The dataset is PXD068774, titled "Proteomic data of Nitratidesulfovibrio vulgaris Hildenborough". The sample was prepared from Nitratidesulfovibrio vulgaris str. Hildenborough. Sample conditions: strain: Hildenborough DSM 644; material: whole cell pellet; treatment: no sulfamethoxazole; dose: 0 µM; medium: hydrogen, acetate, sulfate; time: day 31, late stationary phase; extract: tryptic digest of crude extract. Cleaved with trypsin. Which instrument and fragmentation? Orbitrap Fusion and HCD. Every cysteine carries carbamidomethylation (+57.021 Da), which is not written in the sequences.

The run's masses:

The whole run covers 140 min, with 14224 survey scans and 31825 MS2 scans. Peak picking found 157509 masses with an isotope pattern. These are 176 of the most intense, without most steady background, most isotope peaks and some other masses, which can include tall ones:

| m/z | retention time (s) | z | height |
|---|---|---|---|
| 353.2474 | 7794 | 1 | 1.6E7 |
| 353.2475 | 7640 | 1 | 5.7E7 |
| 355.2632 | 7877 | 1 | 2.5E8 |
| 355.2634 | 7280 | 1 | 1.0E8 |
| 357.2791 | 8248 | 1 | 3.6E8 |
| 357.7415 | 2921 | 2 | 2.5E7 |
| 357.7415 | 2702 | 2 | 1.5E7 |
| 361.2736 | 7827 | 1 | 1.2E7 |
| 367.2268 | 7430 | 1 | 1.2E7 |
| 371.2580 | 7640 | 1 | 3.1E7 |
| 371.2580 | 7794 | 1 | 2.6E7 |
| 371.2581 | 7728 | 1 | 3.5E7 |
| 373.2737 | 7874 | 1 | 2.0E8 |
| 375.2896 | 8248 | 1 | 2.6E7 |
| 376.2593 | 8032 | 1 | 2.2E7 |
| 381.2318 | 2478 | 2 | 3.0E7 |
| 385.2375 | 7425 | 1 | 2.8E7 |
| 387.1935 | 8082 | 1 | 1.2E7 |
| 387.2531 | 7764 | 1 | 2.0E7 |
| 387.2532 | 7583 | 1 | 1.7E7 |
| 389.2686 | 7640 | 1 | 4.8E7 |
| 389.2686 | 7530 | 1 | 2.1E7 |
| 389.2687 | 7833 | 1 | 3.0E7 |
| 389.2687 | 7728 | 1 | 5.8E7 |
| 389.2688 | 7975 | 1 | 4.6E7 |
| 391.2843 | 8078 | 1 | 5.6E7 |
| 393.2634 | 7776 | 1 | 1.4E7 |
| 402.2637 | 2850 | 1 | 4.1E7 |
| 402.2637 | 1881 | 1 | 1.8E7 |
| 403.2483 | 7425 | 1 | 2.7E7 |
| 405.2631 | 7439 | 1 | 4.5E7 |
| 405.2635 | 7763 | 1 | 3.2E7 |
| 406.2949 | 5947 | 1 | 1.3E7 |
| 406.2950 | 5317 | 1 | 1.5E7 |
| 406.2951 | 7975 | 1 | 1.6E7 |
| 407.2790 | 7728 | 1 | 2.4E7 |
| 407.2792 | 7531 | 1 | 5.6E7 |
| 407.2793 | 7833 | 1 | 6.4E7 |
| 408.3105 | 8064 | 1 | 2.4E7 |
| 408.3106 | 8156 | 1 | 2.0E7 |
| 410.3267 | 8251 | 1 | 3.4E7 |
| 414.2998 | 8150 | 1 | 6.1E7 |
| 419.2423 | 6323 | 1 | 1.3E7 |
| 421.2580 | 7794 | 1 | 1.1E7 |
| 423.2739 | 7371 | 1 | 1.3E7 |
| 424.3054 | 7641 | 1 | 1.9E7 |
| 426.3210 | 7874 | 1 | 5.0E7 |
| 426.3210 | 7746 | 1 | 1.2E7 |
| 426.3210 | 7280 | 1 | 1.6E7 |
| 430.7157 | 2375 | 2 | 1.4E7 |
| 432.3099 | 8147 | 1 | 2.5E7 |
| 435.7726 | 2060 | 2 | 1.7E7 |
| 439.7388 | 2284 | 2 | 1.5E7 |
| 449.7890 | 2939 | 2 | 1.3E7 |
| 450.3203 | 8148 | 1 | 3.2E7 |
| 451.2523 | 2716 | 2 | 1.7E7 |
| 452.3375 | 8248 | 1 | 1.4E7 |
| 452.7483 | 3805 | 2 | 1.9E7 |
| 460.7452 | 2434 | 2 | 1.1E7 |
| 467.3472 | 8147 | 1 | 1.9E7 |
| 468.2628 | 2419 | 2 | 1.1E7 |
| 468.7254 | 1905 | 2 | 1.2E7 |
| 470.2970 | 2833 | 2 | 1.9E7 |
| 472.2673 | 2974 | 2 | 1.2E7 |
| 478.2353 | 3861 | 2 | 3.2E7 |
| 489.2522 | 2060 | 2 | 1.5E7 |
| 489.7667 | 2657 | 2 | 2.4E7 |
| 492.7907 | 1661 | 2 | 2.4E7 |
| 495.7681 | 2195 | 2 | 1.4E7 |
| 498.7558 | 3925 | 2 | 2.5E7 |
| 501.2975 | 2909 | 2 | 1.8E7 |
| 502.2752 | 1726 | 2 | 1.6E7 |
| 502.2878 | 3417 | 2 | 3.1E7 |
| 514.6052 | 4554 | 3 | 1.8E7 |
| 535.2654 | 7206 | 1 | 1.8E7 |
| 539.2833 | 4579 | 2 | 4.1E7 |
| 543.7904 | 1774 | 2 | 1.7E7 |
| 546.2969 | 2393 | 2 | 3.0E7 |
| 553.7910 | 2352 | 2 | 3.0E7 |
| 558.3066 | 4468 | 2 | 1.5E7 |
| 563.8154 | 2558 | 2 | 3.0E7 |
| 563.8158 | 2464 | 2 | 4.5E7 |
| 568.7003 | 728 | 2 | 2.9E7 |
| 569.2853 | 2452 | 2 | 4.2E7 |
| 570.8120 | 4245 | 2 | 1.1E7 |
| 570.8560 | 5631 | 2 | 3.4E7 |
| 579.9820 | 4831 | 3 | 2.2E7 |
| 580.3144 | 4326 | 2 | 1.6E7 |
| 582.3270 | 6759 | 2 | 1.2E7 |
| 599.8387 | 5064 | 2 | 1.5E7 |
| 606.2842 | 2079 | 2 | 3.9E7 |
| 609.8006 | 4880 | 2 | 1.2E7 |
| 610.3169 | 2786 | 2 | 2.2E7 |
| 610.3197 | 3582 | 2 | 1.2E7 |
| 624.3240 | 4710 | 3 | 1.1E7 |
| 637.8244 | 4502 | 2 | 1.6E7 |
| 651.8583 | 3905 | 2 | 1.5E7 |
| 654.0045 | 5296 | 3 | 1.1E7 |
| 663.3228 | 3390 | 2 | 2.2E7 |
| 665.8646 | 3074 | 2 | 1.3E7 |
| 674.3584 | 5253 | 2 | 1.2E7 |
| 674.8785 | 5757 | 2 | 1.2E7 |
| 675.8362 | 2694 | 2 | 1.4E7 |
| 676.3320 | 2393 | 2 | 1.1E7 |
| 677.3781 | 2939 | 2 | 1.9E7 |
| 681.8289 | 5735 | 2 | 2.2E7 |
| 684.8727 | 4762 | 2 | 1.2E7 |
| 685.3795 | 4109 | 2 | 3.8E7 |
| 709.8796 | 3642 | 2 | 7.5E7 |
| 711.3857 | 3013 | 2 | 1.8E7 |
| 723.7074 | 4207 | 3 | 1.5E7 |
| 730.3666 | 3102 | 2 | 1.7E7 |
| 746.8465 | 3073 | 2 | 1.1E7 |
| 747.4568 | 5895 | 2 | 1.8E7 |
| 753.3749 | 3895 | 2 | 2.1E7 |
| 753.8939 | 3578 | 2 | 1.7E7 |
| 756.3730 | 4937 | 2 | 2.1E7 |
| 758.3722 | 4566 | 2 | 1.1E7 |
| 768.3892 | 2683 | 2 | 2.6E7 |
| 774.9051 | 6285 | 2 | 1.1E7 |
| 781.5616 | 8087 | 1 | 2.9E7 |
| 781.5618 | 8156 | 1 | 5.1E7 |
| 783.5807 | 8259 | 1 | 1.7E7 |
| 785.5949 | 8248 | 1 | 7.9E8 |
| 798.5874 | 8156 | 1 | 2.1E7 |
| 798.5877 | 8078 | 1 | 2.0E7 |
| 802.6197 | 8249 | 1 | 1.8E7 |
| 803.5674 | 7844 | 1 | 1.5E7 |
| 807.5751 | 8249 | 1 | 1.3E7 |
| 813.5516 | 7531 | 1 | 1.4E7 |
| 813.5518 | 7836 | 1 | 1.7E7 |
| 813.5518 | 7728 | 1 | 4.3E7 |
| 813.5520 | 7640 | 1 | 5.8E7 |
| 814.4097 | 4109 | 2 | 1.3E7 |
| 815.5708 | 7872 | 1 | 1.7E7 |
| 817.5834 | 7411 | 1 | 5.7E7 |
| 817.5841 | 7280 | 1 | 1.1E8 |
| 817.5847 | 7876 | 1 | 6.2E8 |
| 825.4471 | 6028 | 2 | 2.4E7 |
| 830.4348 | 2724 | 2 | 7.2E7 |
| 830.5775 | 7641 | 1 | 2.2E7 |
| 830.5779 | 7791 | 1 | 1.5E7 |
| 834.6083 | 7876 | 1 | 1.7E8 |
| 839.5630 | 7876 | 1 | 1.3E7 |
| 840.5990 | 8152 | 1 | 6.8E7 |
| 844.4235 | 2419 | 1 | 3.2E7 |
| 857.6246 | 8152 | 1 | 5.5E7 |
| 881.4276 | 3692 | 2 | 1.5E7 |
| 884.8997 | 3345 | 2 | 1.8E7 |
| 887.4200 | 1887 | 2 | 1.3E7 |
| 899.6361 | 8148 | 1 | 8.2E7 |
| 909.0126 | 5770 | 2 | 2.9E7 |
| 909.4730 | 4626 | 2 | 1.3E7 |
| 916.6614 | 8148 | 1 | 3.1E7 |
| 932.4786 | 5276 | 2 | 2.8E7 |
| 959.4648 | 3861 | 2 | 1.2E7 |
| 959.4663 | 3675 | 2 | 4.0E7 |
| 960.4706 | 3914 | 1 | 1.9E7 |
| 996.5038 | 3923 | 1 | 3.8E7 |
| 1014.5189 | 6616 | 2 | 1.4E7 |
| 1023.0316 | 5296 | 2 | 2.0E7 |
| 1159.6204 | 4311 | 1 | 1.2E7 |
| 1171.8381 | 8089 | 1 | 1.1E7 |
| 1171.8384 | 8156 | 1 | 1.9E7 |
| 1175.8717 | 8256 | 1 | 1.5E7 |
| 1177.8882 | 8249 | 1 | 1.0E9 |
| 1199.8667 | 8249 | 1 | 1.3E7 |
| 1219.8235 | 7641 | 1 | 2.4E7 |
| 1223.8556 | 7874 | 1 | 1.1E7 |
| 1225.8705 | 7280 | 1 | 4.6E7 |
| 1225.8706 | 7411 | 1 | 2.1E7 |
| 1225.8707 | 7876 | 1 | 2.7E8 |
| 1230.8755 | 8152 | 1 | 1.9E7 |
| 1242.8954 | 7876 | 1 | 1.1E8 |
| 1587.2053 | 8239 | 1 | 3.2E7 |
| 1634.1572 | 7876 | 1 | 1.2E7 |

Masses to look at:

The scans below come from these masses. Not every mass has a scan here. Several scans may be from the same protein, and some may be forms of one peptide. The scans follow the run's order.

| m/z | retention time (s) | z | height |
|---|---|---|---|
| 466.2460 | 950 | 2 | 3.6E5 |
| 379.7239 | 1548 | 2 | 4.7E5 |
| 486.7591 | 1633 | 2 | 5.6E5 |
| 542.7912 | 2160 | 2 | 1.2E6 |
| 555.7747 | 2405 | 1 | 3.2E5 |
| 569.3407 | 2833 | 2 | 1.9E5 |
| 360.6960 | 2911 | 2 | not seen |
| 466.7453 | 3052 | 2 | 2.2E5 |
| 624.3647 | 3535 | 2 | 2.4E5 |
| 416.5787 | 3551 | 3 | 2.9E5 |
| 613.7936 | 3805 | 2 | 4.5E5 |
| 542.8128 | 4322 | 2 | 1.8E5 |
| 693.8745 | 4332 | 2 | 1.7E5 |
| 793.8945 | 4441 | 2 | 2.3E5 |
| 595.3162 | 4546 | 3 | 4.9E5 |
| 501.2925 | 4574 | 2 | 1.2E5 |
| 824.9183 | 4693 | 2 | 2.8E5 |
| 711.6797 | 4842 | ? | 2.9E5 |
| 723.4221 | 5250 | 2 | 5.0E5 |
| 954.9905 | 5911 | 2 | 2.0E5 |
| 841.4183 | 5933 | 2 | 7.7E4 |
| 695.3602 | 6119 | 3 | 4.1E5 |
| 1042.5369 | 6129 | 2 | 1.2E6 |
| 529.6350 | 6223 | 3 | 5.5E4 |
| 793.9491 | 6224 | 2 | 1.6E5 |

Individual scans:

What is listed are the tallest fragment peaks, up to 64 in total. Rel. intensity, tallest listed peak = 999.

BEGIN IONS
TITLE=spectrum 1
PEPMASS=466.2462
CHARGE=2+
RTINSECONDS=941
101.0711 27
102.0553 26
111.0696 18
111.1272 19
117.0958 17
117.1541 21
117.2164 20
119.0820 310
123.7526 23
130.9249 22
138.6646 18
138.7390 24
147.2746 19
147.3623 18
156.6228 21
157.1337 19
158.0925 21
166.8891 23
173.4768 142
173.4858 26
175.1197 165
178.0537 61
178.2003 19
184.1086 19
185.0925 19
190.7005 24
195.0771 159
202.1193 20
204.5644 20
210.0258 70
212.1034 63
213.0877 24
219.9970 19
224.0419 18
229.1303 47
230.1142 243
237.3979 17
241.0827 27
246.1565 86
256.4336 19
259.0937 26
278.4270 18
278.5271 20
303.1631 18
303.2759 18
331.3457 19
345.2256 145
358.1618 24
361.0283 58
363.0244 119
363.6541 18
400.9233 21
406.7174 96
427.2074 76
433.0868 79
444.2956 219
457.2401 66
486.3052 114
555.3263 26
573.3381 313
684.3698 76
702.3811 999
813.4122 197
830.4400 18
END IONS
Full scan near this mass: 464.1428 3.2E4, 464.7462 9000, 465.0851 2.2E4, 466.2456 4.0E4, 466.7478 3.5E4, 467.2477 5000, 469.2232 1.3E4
Leading candidate: QTSEPLTR (40%); TQSEPLTR (15%); QTESPLTR (10%)
The peaks leave doubt about the order of one residue pair.
Source protein: Periplasmic chaperone PpiD (DVU_1065, Q72D64), if the peptide is right
Fragment ions under the best match: [(101.0711, "a1+"), (102.0553, "imm E"), (158.0925, "y1-NH3+"), (175.1197, "y1+"), (202.1193, "a2+"), (212.1034, "b2-H2O+"), (213.0877, "b2-NH3+"), (230.1142, "b2+"), (457.2401, "p-H2O++"), (486.3052, "y4+"), (684.3698, "y6-H2O+"), (702.3811, "y6+")]

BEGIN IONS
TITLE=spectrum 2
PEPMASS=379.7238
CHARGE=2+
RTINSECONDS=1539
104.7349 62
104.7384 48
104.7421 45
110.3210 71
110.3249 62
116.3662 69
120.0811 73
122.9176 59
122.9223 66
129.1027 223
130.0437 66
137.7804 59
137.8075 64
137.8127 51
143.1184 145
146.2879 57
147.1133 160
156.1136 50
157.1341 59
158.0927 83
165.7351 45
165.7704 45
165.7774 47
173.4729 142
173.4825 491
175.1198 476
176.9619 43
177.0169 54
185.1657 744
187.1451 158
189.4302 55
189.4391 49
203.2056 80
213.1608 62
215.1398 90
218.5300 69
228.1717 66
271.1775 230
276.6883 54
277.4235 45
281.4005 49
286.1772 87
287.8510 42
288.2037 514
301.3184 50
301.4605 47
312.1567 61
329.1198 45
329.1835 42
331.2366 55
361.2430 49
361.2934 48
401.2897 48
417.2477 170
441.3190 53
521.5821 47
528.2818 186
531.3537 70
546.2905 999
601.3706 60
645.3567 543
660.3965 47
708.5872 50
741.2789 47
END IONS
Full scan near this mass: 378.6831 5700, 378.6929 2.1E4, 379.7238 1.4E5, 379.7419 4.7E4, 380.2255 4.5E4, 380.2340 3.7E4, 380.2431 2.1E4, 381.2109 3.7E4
Leading candidate: no confident match

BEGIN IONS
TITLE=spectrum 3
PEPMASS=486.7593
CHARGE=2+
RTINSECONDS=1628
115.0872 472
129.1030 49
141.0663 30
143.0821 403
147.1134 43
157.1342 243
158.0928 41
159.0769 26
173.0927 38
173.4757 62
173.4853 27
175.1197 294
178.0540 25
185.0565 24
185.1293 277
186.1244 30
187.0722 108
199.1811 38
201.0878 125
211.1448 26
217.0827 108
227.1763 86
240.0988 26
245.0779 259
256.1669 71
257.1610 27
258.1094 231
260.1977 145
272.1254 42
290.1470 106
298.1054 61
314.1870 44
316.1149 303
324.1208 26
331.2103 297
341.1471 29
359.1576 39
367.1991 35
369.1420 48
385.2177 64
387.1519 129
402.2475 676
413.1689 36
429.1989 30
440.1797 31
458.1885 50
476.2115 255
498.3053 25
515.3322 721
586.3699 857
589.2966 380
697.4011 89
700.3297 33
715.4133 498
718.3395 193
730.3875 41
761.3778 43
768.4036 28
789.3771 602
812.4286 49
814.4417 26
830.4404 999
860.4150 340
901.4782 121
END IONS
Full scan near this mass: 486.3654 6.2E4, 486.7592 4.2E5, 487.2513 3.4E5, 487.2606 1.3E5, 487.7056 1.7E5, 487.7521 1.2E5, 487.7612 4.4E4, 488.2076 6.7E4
Leading candidate: AADEALAGVR (99%)
Source protein: Periplasmic chaperone PpiD (DVU_1065, Q72D64)
Fragment ions: [(115.0872, "a2+"), (143.0821, "b2+"), (158.0928, "y1-NH3+"), (159.0769, "int. AD-CO"), (173.0927, "int. EA-CO"), (175.1197, "y1+"), (187.0722, "int. AD"), (201.0878, "int. EA"), (217.0827, "int. DE-CO"), (240.0988, "b3-H2O+"), (245.0779, "int. DE"), (257.1610, "y2-NH3+"), (258.1094, "b3+"), (298.1054, "int. ADE-H2O"), (314.1870, "y3-NH3+"), (316.1149, "int. ADE"), (331.2103, "y3+"), (359.1576, "a4+"), (369.1420, "b4-H2O+"), (385.2177, "y4-NH3+"), (387.1519, "b4+"), (402.2475, "y4+"), (429.1989, "int. DEAL"), (440.1797, "b5-H2O+"), (458.1885, "b5+"), (498.3053, "y5-NH3+"), (515.3322, "y5+"), (586.3699, "y6+"), (697.4011, "y7-H2O+"), (715.4133, "y7+"), (812.4286, "y8-H2O+"), (830.4404, "y8+"), (901.4782, "y9+")]
Probably co-isolated: LAAELGEDR, charge 2, m/z 487.25; its peaks: b2+ 185.1293, b3+ 256.1669, y2+ 290.1470, y4+ 476.2115, y5+ 589.2966, y6+ 718.3395, y7+ 789.3771, y8+ 860.4150

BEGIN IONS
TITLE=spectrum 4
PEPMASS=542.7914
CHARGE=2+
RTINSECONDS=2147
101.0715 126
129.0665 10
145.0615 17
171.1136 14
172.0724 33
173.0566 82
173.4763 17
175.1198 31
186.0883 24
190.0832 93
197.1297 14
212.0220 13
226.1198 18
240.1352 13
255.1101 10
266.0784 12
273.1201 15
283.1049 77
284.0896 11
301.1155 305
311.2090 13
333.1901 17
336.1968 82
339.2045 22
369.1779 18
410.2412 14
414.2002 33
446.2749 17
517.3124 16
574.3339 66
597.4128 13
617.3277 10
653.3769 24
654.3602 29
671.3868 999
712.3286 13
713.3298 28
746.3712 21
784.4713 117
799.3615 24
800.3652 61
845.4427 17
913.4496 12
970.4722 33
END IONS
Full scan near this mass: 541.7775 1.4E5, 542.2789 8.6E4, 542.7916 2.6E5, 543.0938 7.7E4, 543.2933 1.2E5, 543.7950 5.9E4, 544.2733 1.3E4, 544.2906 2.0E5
Leading candidate: DGQLPGALASR (99%)
Source protein: Periplasmic chaperone PpiD (DVU_1065, Q72D64)
Fragment ions: [(101.0715, "imm Q"), (129.0665, "int. GA"), (145.0615, "a2+"), (173.0566, "b2+"), (175.1198, "y1+"), (186.0883, "int. GQ"), (226.1198, "int. PGA"), (273.1201, "a3+"), (283.1049, "b3-H2O+"), (284.0896, "b3-NH3+"), (301.1155, "b3+"), (333.1901, "y3+"), (336.1968, "y7++"), (339.2045, "int. QLP"), (410.2412, "int. PGALA"), (414.2002, "b4+"), (446.2749, "y4+"), (517.3124, "y5+"), (574.3339, "y6+"), (653.3769, "y7-H2O+"), (654.3602, "y7-NH3+"), (671.3868, "y7+"), (784.4713, "y8+")]

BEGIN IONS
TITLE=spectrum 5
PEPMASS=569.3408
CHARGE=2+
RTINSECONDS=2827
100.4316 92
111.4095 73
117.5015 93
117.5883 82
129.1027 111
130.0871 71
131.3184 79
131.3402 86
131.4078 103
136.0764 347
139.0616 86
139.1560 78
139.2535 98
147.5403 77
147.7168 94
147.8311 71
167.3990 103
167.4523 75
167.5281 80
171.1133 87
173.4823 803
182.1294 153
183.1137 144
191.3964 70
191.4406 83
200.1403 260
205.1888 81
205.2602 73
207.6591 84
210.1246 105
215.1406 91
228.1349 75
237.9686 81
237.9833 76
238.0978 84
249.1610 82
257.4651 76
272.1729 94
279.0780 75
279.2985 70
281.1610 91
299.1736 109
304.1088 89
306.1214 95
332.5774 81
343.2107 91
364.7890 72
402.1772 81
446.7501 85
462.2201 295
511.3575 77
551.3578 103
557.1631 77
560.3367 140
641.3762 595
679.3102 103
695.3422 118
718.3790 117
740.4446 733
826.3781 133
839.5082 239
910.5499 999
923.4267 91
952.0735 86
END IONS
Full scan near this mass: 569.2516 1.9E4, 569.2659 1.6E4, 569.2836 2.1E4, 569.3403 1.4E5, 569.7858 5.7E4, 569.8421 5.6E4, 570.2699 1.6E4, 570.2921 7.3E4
Leading candidate: QVAVVANLAPR (99%)
Source protein: Methionine--tRNA ligase (metG, Q72AE2)
Fragment ions: [(200.1403, "a2+"), (210.1246, "b2-H2O+"), (228.1349, "b2+"), (272.1729, "y2+"), (281.1610, "b3-H2O+"), (299.1736, "b3+"), (343.2107, "y3+"), (560.3367, "p-H2O++"), (641.3762, "y6+"), (740.4446, "y7+"), (839.5082, "y8+"), (910.5499, "y9+")]

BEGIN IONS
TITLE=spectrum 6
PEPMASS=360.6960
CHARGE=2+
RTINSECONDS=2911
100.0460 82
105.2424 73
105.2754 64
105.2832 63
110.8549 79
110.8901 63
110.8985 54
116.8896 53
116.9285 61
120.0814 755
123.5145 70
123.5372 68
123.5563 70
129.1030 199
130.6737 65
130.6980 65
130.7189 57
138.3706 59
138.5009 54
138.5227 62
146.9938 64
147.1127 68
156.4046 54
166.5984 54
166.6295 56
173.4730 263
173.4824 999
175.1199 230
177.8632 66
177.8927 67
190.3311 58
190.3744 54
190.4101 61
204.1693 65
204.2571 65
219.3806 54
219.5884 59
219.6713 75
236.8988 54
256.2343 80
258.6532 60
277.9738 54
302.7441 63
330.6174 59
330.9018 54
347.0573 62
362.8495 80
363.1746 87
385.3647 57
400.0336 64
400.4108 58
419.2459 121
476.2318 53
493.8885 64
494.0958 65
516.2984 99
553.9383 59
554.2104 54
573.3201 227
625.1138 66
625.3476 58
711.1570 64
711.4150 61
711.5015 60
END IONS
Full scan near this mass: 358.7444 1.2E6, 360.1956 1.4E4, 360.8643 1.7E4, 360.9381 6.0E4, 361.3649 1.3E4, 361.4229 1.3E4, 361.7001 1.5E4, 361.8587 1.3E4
Leading candidate: unknown

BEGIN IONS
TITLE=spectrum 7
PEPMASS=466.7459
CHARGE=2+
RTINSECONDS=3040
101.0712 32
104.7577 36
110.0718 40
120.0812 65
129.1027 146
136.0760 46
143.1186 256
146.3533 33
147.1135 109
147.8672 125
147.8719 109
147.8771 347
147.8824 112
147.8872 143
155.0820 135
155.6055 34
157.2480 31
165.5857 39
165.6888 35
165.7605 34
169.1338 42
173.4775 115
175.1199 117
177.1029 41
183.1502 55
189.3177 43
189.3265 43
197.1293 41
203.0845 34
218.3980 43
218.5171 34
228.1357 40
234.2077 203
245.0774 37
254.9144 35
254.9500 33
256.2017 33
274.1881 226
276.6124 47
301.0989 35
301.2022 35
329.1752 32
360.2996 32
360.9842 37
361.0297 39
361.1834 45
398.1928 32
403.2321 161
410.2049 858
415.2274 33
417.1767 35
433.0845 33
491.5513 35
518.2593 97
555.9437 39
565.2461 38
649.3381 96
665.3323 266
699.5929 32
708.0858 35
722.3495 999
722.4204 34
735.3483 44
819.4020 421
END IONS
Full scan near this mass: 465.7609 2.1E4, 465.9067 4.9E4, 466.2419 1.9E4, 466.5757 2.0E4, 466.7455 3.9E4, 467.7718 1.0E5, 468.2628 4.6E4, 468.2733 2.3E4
Leading candidate: IPGFDEVR (99%)
Source protein: Periplasmic chaperone PpiD (DVU_1065, Q72D64)
Fragment ions: [(120.0812, "imm F"), (155.0820, "int. PG"), (175.1199, "y1+"), (183.1502, "a2+"), (245.0774, "int. DE"), (274.1881, "y2+"), (403.2321, "y3+"), (410.2049, "y7++"), (417.1767, "int. PGFD"), (518.2593, "y4+"), (665.3323, "y5+"), (722.3495, "y6+"), (819.4020, "y7+")]

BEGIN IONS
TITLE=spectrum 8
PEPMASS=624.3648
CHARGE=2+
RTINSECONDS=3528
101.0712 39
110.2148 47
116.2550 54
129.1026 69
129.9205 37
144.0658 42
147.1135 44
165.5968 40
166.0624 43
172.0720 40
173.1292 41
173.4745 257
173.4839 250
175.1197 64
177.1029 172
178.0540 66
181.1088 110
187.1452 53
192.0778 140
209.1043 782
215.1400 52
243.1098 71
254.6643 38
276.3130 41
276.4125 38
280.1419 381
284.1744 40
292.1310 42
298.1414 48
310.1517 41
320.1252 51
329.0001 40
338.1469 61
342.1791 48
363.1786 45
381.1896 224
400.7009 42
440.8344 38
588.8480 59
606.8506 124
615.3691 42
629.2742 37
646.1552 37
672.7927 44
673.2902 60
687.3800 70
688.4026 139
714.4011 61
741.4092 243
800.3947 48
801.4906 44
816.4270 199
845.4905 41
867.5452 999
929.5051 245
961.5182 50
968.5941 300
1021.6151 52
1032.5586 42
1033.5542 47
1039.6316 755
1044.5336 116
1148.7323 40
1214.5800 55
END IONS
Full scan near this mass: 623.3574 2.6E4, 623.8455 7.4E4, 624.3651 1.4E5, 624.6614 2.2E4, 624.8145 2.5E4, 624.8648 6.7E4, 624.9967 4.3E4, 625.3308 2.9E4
Leading candidate: AHATPQGVVVLR (90%)
Source protein: Periplasmic chaperone PpiD (DVU_1065, Q72D64)
Fragment ions: [(101.0712, "imm Q"), (175.1197, "y1+"), (181.1088, "a2+"), (209.1043, "b2+"), (280.1419, "b3+"), (310.1517, "int. HAT"), (363.1786, "b4-H2O+"), (381.1896, "b4+"), (588.8480, "y11++"), (867.5452, "y8+"), (968.5941, "y9+"), (1021.6151, "y10-H2O+"), (1039.6316, "y10+")]

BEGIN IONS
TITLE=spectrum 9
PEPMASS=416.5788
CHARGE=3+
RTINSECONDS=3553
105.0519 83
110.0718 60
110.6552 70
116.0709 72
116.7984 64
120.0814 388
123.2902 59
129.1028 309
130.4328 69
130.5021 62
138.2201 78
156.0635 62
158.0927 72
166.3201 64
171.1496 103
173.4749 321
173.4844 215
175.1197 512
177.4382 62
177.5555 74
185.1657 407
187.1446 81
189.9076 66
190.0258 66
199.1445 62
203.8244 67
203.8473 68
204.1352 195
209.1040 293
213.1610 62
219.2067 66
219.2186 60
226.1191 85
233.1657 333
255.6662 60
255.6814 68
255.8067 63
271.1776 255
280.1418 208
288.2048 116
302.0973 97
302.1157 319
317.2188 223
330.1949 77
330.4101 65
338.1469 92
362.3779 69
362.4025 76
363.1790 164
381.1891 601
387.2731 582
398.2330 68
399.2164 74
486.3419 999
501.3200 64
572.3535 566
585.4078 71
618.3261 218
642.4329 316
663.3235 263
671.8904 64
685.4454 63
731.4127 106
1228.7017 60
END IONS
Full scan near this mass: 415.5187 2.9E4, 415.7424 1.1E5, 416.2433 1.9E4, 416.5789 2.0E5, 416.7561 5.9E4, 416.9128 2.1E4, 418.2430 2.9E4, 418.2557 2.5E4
The same neutral mass as scan 8, at another charge and at about the same time. The peaks in common include scan 8's b2+, b3+, b4+ and y1+.
Leading candidate: AHATPQGVVVLR (99%)
Source protein: Periplasmic chaperone PpiD (DVU_1065, Q72D64)
Fragment ions: [(110.0718, "imm H"), (158.0927, "y1-NH3+"), (171.1496, "int. VV-CO"), (175.1197, "y1+"), (185.1657, "int. VL-CO"), (199.1445, "int. VV"), (209.1040, "b2+"), (213.1610, "int. VL"), (226.1191, "int. PQ"), (271.1776, "y2-NH3+"), (280.1418, "b3+"), (288.2048, "y2+"), (363.1790, "b4-H2O+"), (381.1891, "b4+"), (387.2731, "y3+"), (486.3419, "y4+"), (585.4078, "y5+"), (642.4329, "y6+"), (663.3235, "b7+")]

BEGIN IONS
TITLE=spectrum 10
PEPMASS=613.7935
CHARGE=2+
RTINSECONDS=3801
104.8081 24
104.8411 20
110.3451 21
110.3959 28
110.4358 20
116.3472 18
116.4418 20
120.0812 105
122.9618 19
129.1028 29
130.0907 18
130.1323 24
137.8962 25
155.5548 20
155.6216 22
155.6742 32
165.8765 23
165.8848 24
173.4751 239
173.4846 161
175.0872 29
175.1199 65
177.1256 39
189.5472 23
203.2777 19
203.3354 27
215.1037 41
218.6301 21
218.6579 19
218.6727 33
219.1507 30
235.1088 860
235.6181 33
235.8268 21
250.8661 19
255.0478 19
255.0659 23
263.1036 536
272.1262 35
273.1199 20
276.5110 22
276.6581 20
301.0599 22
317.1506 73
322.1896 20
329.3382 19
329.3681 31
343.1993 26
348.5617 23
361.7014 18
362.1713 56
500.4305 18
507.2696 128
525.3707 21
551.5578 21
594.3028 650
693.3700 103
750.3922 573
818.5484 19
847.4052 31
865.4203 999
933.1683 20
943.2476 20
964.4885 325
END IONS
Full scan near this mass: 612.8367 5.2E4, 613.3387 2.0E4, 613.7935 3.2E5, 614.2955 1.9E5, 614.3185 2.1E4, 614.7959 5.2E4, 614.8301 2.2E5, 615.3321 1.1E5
Leading candidate: DFVDGVSGQFR (99%)
Source protein: Methionine--tRNA ligase (metG, Q72AE2)
Fragment ions: [(120.0812, "imm F"), (175.1199, "y1+"), (215.1037, "int. VD"), (235.1088, "a2+"), (263.1036, "b2+"), (272.1262, "int. VDG"), (273.1199, "int. SGQ"), (322.1896, "y2+"), (362.1713, "b3+"), (507.2696, "y4+"), (594.3028, "y5+"), (693.3700, "y6+"), (750.3922, "y7+"), (847.4052, "y8-H2O+"), (865.4203, "y8+"), (964.4885, "y9+")]

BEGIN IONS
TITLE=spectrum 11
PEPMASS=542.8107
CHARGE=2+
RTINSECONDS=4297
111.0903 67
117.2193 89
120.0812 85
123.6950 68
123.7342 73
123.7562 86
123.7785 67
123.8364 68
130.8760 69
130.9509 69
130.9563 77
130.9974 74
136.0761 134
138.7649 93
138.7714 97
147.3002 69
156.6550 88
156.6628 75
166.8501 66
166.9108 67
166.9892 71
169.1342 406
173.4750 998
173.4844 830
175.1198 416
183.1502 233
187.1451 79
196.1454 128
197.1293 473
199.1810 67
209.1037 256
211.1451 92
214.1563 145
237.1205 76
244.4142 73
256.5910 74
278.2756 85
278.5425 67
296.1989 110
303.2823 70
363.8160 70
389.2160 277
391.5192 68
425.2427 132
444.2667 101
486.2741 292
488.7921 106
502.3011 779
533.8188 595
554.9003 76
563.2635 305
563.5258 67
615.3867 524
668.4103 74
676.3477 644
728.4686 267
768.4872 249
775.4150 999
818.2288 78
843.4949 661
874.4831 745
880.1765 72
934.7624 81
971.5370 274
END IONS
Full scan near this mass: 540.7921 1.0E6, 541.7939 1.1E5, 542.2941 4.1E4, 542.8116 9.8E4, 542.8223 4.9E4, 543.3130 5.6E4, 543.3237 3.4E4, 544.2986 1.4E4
Leading candidate: LPVVLCLDR (99%)
Source protein: 1-deoxy-D-xylulose-5-phosphate synthase (dxs, Q72CD3)
Fragment ions: [(175.1198, "y1+"), (183.1502, "a2+"), (211.1451, "b2+"), (296.1989, "int. PVV"), (486.2741, "y8++"), (563.2635, "y4+"), (676.3477, "y5+"), (775.4150, "y6+"), (874.4831, "y7+"), (971.5370, "y8+")]
Probably co-isolated: QLDLILVDR, charge 2, m/z 542.82; its peaks: y3+ 389.2160, y4+ 502.3011, y5+ 615.3867, y6+ 728.4686, y7+ 843.4949

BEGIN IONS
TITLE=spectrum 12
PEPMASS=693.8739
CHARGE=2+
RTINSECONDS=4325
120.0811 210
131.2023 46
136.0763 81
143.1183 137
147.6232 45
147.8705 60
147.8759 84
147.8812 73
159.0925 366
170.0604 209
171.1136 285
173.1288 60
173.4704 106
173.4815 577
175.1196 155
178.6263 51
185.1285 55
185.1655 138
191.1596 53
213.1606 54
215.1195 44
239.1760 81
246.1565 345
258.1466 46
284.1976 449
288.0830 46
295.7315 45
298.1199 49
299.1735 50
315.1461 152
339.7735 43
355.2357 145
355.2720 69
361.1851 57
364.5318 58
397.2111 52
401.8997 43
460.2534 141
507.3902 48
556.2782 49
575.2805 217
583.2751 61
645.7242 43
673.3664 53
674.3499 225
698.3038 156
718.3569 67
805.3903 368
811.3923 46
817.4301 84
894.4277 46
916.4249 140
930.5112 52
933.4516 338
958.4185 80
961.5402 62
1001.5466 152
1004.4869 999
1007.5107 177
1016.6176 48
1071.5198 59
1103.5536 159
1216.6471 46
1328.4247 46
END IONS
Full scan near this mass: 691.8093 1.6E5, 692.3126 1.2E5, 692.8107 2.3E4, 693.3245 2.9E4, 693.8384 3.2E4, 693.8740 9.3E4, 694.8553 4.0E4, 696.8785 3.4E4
Leading candidate: VALVAQMVDVDAR (99%)
Source protein: Cation ABC transporter, ATP-binding protein, putative (DVU_0103, Q72FW0)
Fragment ions: [(143.1183, "a2+"), (171.1136, "b2+"), (175.1196, "y1+"), (185.1285, "int. AL"), (185.1655, "int. LV-CO"), (213.1606, "int. LV"), (246.1565, "y2+"), (284.1976, "b3+"), (299.1735, "int. VAQ"), (355.2357, "int. ALVA"), (361.1851, "y3+"), (460.2534, "y4+"), (575.2805, "y5+"), (674.3499, "y6+"), (805.3903, "y7+"), (916.4249, "y8-NH3+"), (933.4516, "y8+"), (1004.4869, "y9+"), (1103.5536, "y10+"), (1216.6471, "y11+")]

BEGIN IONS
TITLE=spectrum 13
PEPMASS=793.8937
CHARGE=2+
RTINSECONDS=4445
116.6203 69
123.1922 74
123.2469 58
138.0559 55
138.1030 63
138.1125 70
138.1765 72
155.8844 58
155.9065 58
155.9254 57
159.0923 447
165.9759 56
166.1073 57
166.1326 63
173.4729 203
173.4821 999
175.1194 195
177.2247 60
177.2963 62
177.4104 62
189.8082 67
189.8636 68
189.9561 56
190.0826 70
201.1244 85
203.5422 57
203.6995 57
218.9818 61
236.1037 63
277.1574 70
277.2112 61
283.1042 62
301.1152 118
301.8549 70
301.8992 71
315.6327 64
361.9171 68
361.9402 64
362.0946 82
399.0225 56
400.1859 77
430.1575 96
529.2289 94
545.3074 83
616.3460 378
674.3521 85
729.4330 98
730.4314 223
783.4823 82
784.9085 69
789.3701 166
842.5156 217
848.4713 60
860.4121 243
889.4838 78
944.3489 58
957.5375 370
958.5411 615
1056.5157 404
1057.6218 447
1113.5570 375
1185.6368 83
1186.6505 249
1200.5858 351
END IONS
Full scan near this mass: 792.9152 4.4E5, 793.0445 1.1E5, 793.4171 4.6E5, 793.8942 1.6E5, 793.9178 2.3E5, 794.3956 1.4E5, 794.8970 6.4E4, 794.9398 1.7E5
Leading candidate: VTWSGPVADALDAER (99%)
Source protein: Cation ABC transporter, ATP-binding protein, putative (DVU_0103, Q72FW0)
Fragment ions: [(159.0923, "imm W"), (175.1194, "y1+"), (201.1244, "b2+"), (674.3521, "y6+"), (789.3701, "y7+"), (860.4121, "y8+"), (1113.5570, "y11+"), (1200.5858, "y12+")]

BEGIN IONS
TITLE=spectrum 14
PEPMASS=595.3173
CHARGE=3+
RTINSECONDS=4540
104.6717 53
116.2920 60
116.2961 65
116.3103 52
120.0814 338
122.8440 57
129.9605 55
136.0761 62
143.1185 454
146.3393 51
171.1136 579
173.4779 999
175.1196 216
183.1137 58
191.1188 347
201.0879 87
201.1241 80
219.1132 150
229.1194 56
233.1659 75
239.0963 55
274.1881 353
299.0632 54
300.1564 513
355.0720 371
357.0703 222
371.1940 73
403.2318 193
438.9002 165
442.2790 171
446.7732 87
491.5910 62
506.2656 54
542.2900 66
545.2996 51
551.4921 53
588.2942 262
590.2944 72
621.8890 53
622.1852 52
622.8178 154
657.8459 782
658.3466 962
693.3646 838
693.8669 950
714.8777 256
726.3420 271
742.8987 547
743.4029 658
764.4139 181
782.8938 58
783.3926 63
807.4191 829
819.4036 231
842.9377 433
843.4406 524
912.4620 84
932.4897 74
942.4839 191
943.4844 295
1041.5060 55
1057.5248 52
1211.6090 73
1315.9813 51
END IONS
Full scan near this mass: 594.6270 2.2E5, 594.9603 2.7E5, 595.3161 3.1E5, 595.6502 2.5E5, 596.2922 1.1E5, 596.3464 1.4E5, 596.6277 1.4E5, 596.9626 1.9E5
Against scan 7, this peptide measures about 851.45 Da heavier. Shared peaks include that scan's y1+, y2+, y3+ and y7+.
Leading candidate: VAEVAPERIPGFDEVR (99%)
Source protein: Periplasmic chaperone PpiD (DVU_1065, Q72D64)
Fragment ions: [(120.0814, "imm F"), (143.1185, "a2+"), (171.1136, "b2+"), (175.1196, "y1+"), (201.0879, "int. AE"), (201.1241, "int. EV-CO"), (229.1194, "int. EV"), (274.1881, "y2+"), (300.1564, "b3+"), (371.1940, "int. AEVA"), (403.2318, "y3+"), (657.8459, "y11++"), (658.3466, "y11++ M+1"), (693.3646, "y12++"), (693.8669, "y12++ M+1"), (742.8987, "y13++"), (743.4029, "y13++ M+1"), (807.4191, "y14++"), (819.4036, "y7+"), (842.9377, "y15++"), (843.4406, "y15++ M+1"), (932.4897, "y8+")]

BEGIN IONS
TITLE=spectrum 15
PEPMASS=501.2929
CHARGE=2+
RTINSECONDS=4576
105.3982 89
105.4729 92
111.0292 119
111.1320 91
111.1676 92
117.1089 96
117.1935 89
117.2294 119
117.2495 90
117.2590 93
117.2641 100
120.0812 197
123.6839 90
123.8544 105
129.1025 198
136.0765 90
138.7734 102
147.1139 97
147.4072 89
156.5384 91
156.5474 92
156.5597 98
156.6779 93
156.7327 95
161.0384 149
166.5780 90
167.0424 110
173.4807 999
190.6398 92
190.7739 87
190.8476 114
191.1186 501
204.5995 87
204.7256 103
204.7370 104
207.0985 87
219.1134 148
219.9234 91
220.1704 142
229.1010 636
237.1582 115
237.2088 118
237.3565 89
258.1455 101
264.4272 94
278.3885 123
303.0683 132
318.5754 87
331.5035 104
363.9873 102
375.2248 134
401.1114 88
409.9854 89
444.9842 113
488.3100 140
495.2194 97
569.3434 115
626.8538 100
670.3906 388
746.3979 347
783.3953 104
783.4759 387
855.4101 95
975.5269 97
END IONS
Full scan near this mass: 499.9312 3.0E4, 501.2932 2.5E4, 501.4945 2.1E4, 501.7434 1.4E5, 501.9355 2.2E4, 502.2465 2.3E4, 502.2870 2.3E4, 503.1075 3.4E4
Leading candidate: AFLTTLHAK (98%)
Source protein: Periplasmic chaperone PpiD (DVU_1065, Q72D64)
Fragment ions: [(120.0812, "imm F"), (129.1025, "y1-H2O+"), (147.1139, "y1+"), (191.1186, "a2+"), (219.1134, "b2+"), (569.3434, "y5+"), (670.3906, "y6+"), (783.4759, "y7+")]

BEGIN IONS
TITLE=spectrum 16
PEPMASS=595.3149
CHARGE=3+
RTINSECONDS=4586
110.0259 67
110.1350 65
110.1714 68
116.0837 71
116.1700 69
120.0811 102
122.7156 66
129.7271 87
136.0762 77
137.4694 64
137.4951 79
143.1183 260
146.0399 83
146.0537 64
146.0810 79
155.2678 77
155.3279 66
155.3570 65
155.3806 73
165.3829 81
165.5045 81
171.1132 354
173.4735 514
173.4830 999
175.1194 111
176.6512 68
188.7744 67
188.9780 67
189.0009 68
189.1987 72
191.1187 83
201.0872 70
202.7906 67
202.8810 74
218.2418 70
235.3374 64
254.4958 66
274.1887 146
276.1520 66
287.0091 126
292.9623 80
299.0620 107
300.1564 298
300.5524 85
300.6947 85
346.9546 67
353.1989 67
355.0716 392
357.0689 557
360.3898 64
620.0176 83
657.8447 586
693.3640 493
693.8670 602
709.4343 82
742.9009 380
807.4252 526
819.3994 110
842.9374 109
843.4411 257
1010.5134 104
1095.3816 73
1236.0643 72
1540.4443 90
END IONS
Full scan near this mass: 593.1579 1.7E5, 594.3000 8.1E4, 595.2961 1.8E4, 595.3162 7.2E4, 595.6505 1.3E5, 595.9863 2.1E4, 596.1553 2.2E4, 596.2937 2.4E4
The same precursor as scan 14. Shared peaks include scan 14's y1+, y2+, y7+, y11++, y12++, y13++, y14++ and y15++.
Leading candidate: VAEVAPERIPGFDEVR (99%)
Source protein: Periplasmic chaperone PpiD (DVU_1065, Q72D64)
Fragment ions: [(120.0811, "imm F"), (143.1183, "a2+"), (171.1132, "b2+"), (175.1194, "y1+"), (274.1887, "y2+"), (300.1564, "b3+"), (657.8447, "y11++"), (693.3640, "y12++"), (693.8670, "y12++ M+1"), (742.9009, "y13++"), (807.4252, "y14++"), (819.3994, "y7+"), (842.9374, "y15++")]

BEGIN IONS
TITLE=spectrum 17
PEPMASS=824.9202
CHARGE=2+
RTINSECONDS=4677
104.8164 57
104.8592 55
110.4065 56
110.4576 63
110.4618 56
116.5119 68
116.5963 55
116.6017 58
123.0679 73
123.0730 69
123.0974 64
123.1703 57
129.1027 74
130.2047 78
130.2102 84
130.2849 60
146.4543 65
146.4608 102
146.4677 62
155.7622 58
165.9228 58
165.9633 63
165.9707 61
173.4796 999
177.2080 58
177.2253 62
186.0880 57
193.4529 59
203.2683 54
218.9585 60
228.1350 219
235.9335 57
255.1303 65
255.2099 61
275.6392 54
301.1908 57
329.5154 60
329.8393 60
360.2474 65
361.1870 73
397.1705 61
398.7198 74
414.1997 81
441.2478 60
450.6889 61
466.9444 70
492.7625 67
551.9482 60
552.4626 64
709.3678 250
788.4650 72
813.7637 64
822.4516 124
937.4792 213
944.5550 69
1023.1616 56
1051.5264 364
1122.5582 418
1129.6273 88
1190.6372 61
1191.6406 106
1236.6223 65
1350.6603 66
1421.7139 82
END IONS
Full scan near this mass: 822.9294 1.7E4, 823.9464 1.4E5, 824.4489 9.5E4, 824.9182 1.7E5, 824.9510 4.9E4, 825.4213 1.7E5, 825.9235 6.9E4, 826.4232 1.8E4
Leading candidate: LNADLANDLGNLYSR (99%)
Source protein: Methionine--tRNA ligase (metG, Q72AE2)
Fragment ions: [(228.1350, "b2+"), (397.1705, "b4-NH3+"), (414.1997, "b4+"), (709.3678, "y6+"), (822.4516, "y7+"), (937.4792, "y8+"), (1051.5264, "y9+"), (1122.5582, "y10+"), (1350.6603, "y12+"), (1421.7139, "y13+")]

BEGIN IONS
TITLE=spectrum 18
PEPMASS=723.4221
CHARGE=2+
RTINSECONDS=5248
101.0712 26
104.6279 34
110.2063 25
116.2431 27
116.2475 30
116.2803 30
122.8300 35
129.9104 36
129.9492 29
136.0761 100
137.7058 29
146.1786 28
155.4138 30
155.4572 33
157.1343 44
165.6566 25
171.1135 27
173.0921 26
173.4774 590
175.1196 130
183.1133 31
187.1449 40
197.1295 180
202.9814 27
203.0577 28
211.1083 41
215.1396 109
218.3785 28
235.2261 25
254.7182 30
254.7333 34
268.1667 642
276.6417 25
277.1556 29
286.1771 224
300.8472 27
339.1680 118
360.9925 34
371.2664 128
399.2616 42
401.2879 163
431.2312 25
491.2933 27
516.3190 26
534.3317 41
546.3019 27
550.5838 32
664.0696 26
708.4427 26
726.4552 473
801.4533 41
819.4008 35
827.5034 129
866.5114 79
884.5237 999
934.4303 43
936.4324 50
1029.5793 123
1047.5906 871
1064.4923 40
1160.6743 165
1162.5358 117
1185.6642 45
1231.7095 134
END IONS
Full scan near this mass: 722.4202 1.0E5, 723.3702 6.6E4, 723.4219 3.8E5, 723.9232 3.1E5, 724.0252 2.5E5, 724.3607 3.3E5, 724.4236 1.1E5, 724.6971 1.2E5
Leading candidate: LTALYGTPIDIIR (99%)
Source protein: Cation ABC transporter, ATP-binding protein, putative (DVU_0103, Q72FW0)
Fragment ions: [(136.0761, "imm Y"), (173.0921, "int. TA"), (175.1196, "y1+"), (187.1449, "a2+"), (197.1295, "b2-H2O+"), (215.1396, "b2+"), (268.1667, "b3-H2O+"), (277.1556, "int. LY"), (286.1771, "b3+"), (371.2664, "a4+"), (399.2616, "b4+"), (401.2879, "y3+"), (516.3190, "y4+"), (708.4427, "y6-H2O+"), (726.4552, "y6+"), (827.5034, "y7+"), (866.5114, "y8-H2O+"), (884.5237, "y8+"), (1029.5793, "y9-H2O+"), (1047.5906, "y9+"), (1160.6743, "y10+"), (1231.7095, "y11+")]

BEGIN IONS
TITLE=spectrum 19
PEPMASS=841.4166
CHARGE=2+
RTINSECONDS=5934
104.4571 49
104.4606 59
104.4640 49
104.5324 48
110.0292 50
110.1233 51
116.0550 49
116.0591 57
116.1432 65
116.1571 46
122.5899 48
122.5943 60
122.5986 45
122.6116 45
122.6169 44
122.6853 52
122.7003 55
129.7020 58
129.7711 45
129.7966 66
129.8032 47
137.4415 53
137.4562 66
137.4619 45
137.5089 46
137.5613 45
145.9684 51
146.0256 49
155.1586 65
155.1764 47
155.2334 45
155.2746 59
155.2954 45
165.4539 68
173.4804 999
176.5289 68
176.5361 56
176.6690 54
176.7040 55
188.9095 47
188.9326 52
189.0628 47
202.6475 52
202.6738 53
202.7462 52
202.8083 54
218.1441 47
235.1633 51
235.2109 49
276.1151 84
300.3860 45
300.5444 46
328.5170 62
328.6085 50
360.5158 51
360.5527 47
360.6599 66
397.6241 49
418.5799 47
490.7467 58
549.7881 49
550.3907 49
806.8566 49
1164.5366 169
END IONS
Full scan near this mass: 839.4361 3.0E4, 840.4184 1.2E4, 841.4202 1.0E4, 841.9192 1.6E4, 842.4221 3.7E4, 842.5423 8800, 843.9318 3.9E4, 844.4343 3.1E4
Leading candidate: unassigned

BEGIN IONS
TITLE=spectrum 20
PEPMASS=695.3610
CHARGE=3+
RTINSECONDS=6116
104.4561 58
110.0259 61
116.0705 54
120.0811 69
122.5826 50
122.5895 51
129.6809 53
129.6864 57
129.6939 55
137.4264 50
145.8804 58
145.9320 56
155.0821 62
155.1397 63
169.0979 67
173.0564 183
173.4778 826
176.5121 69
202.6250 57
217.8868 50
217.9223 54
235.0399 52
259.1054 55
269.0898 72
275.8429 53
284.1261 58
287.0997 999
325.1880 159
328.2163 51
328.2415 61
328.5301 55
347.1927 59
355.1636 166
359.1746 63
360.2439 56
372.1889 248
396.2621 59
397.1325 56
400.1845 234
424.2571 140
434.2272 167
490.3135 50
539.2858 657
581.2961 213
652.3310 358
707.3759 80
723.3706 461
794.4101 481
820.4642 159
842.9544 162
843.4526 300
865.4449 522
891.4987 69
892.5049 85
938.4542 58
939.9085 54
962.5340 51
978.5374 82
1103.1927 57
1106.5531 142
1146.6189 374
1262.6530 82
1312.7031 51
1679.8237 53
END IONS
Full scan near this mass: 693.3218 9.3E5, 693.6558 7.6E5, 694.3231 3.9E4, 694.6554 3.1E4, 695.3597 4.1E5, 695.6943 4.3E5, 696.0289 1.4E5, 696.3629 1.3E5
Leading candidate: DGNIPGLGVDPALAAAAFSAEK (99%)
Source protein: Periplasmic chaperone PpiD (DVU_1065, Q72D64)
Fragment ions: [(120.0811, "imm F"), (155.0821, "int. PG"), (169.0979, "int. PA"), (173.0564, "b2+"), (259.1054, "a3+"), (269.0898, "b3-H2O+"), (284.1261, "int. DPA"), (287.0997, "b3+"), (325.1880, "int. NIP"), (347.1927, "y3+"), (372.1889, "a4+"), (400.1845, "b4+"), (424.2571, "int. PGLGV"), (434.2272, "y4+"), (539.2858, "int. PGLGVD"), (581.2961, "y5+"), (652.3310, "y6+"), (723.3706, "y7+"), (794.4101, "y8+"), (842.9544, "y18++"), (843.4526, "y18++ M+1"), (865.4449, "y9+"), (938.4542, "b10+"), (978.5374, "y10+"), (1106.5531, "b12+"), (1146.6189, "y12+")]

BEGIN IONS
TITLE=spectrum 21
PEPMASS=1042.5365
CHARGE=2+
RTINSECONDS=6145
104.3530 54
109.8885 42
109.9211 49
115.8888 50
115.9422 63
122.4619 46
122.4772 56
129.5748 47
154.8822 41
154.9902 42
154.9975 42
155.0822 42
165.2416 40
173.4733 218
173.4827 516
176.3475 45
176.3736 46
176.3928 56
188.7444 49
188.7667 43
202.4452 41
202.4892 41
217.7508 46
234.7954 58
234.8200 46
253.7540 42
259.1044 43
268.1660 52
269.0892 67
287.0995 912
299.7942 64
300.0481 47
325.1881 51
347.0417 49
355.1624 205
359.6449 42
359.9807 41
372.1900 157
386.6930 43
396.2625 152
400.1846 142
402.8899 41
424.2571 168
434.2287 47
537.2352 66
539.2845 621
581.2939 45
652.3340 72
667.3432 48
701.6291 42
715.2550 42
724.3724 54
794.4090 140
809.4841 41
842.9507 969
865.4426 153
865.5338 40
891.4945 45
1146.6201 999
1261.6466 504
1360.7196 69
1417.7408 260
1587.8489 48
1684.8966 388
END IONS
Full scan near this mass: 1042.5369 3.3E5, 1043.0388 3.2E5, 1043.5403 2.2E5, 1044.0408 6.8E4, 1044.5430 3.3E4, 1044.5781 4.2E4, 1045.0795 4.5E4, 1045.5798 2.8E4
The same neutral mass as scan 20, at another charge and at about the same time. Recurring here: scan 20's b4+, y4+, y5+, y6+, y8+, y9+, y12+ and y18++.
Leading candidate: DGNIPGLGVDPALAAAAFSAEK (99%)
Source protein: Periplasmic chaperone PpiD (DVU_1065, Q72D64)
Fragment ions: [(155.0822, "int. PG"), (259.1044, "a3+"), (268.1660, "int. IPG"), (269.0892, "b3-H2O+"), (287.0995, "b3+"), (325.1881, "int. NIP"), (372.1900, "a4+"), (400.1846, "b4+"), (424.2571, "int. PGLGV"), (434.2287, "y4+"), (537.2352, "b6-NH3+"), (539.2845, "int. PGLGVD"), (581.2939, "y5+"), (652.3340, "y6+"), (667.3432, "b7+"), (724.3724, "b8+"), (794.4090, "y8+"), (842.9507, "y18++"), (865.4426, "y9+"), (1146.6201, "y12+"), (1261.6466, "y13+"), (1360.7196, "y14+"), (1417.7408, "y15+"), (1587.8489, "y17+"), (1684.8966, "y18+")]

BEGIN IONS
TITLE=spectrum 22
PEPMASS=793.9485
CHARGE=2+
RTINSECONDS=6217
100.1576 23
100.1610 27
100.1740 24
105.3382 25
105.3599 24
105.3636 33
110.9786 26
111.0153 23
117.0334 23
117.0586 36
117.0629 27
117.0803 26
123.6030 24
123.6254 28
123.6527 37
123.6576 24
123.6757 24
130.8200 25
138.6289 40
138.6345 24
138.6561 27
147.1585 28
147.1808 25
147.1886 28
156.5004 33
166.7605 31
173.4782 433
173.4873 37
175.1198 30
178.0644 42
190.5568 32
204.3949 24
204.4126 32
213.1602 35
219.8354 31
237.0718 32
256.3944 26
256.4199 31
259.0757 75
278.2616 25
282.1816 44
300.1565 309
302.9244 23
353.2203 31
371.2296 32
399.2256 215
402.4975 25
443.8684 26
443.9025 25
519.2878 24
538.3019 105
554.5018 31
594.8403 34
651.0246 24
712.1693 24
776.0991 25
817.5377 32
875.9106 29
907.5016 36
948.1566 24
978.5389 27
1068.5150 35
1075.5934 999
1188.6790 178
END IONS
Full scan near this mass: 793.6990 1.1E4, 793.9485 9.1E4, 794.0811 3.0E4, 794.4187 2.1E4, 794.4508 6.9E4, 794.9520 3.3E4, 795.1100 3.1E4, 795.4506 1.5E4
Leading candidate: ADLVLPALFQSVSAR (99%)
Source protein: Potassium uptake protein, TrkH family (DVU_0413, Q72F05)
Fragment ions: [(175.1198, "y1+"), (213.1602, "int. LV"), (282.1816, "int. LPA"), (300.1565, "b3+"), (371.2296, "a4+"), (399.2256, "b4+"), (519.2878, "y5+"), (538.3019, "y10++"), (594.8403, "y11++"), (907.5016, "y8+"), (978.5389, "y9+"), (1075.5934, "y10+"), (1188.6790, "y11+")]

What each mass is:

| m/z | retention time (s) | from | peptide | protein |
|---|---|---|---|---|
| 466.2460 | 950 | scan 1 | QTSEPLTR (only a guess) | Periplasmic chaperone PpiD (Q72D64), if the peptide is right |
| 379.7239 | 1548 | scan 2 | unassigned | - |
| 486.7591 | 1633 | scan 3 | AADEALAGVR | Periplasmic chaperone PpiD (Q72D64) |
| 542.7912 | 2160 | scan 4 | DGQLPGALASR | Periplasmic chaperone PpiD (Q72D64) |
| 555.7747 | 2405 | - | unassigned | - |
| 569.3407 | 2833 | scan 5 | QVAVVANLAPR | metG |
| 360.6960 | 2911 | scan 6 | unassigned | - |
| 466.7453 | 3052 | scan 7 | IPGFDEVR | Periplasmic chaperone PpiD (Q72D64) |
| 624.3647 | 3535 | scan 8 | AHATPQGVVVLR | Periplasmic chaperone PpiD (Q72D64) |
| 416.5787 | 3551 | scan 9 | AHATPQGVVVLR | Periplasmic chaperone PpiD (Q72D64) |
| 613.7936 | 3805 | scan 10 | DFVDGVSGQFR | metG |
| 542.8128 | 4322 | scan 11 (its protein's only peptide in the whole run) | LPVVLCLDR | dxs (rests on one peptide) |
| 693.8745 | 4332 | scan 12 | VALVAQMVDVDAR | Cation ABC transporter, ATP-binding protein, putative (Q72FW0) |
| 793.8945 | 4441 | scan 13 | VTWSGPVADALDAER | Cation ABC transporter, ATP-binding protein, putative (Q72FW0) |
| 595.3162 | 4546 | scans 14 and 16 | VAEVAPERIPGFDEVR | Periplasmic chaperone PpiD (Q72D64) |
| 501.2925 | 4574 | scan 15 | AFLTTLHAK | Periplasmic chaperone PpiD (Q72D64) |
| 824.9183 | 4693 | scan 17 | LNADLANDLGNLYSR | metG |
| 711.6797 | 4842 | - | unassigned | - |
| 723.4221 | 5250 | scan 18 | LTALYGTPIDIIR | Cation ABC transporter, ATP-binding protein, putative (Q72FW0) |
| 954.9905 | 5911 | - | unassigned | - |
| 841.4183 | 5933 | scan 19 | unassigned | - |
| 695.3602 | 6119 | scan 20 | DGNIPGLGVDPALAAAAFSAEK | Periplasmic chaperone PpiD (Q72D64) |
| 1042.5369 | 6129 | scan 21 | DGNIPGLGVDPALAAAAFSAEK | Periplasmic chaperone PpiD (Q72D64) |
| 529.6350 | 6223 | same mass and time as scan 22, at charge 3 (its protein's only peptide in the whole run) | ADLVLPALFQSVSAR | Potassium uptake protein, TrkH family (Q72F05) (rests on one peptide) |
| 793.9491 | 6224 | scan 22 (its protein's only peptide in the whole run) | ADLVLPALFQSVSAR | Potassium uptake protein, TrkH family (Q72F05) (rests on one peptide) |

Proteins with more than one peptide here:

- Scans 3, 4, 7, 8, 9, 14, 15, 16, 20 and 21: 7 peptides of Periplasmic chaperone PpiD (DVU_1065, Q72D64). These scans cover residues 472-487, 506-526, 536-557, 564-575 and 609-617 of its 629 residues. Scan 1 may belong here too.
- Scans 5, 10 and 17: 3 peptides of Methionine--tRNA ligase (metG, Q72AE2). These scans cover residues 68-78, 344-358 and 617-627 of its 663 residues.
- Scans 12, 13 and 18: 3 peptides of Cation ABC transporter, ATP-binding protein, putative (DVU_0103, Q72FW0). These scans cover residues 122-134 and 277-304 of its 313 residues.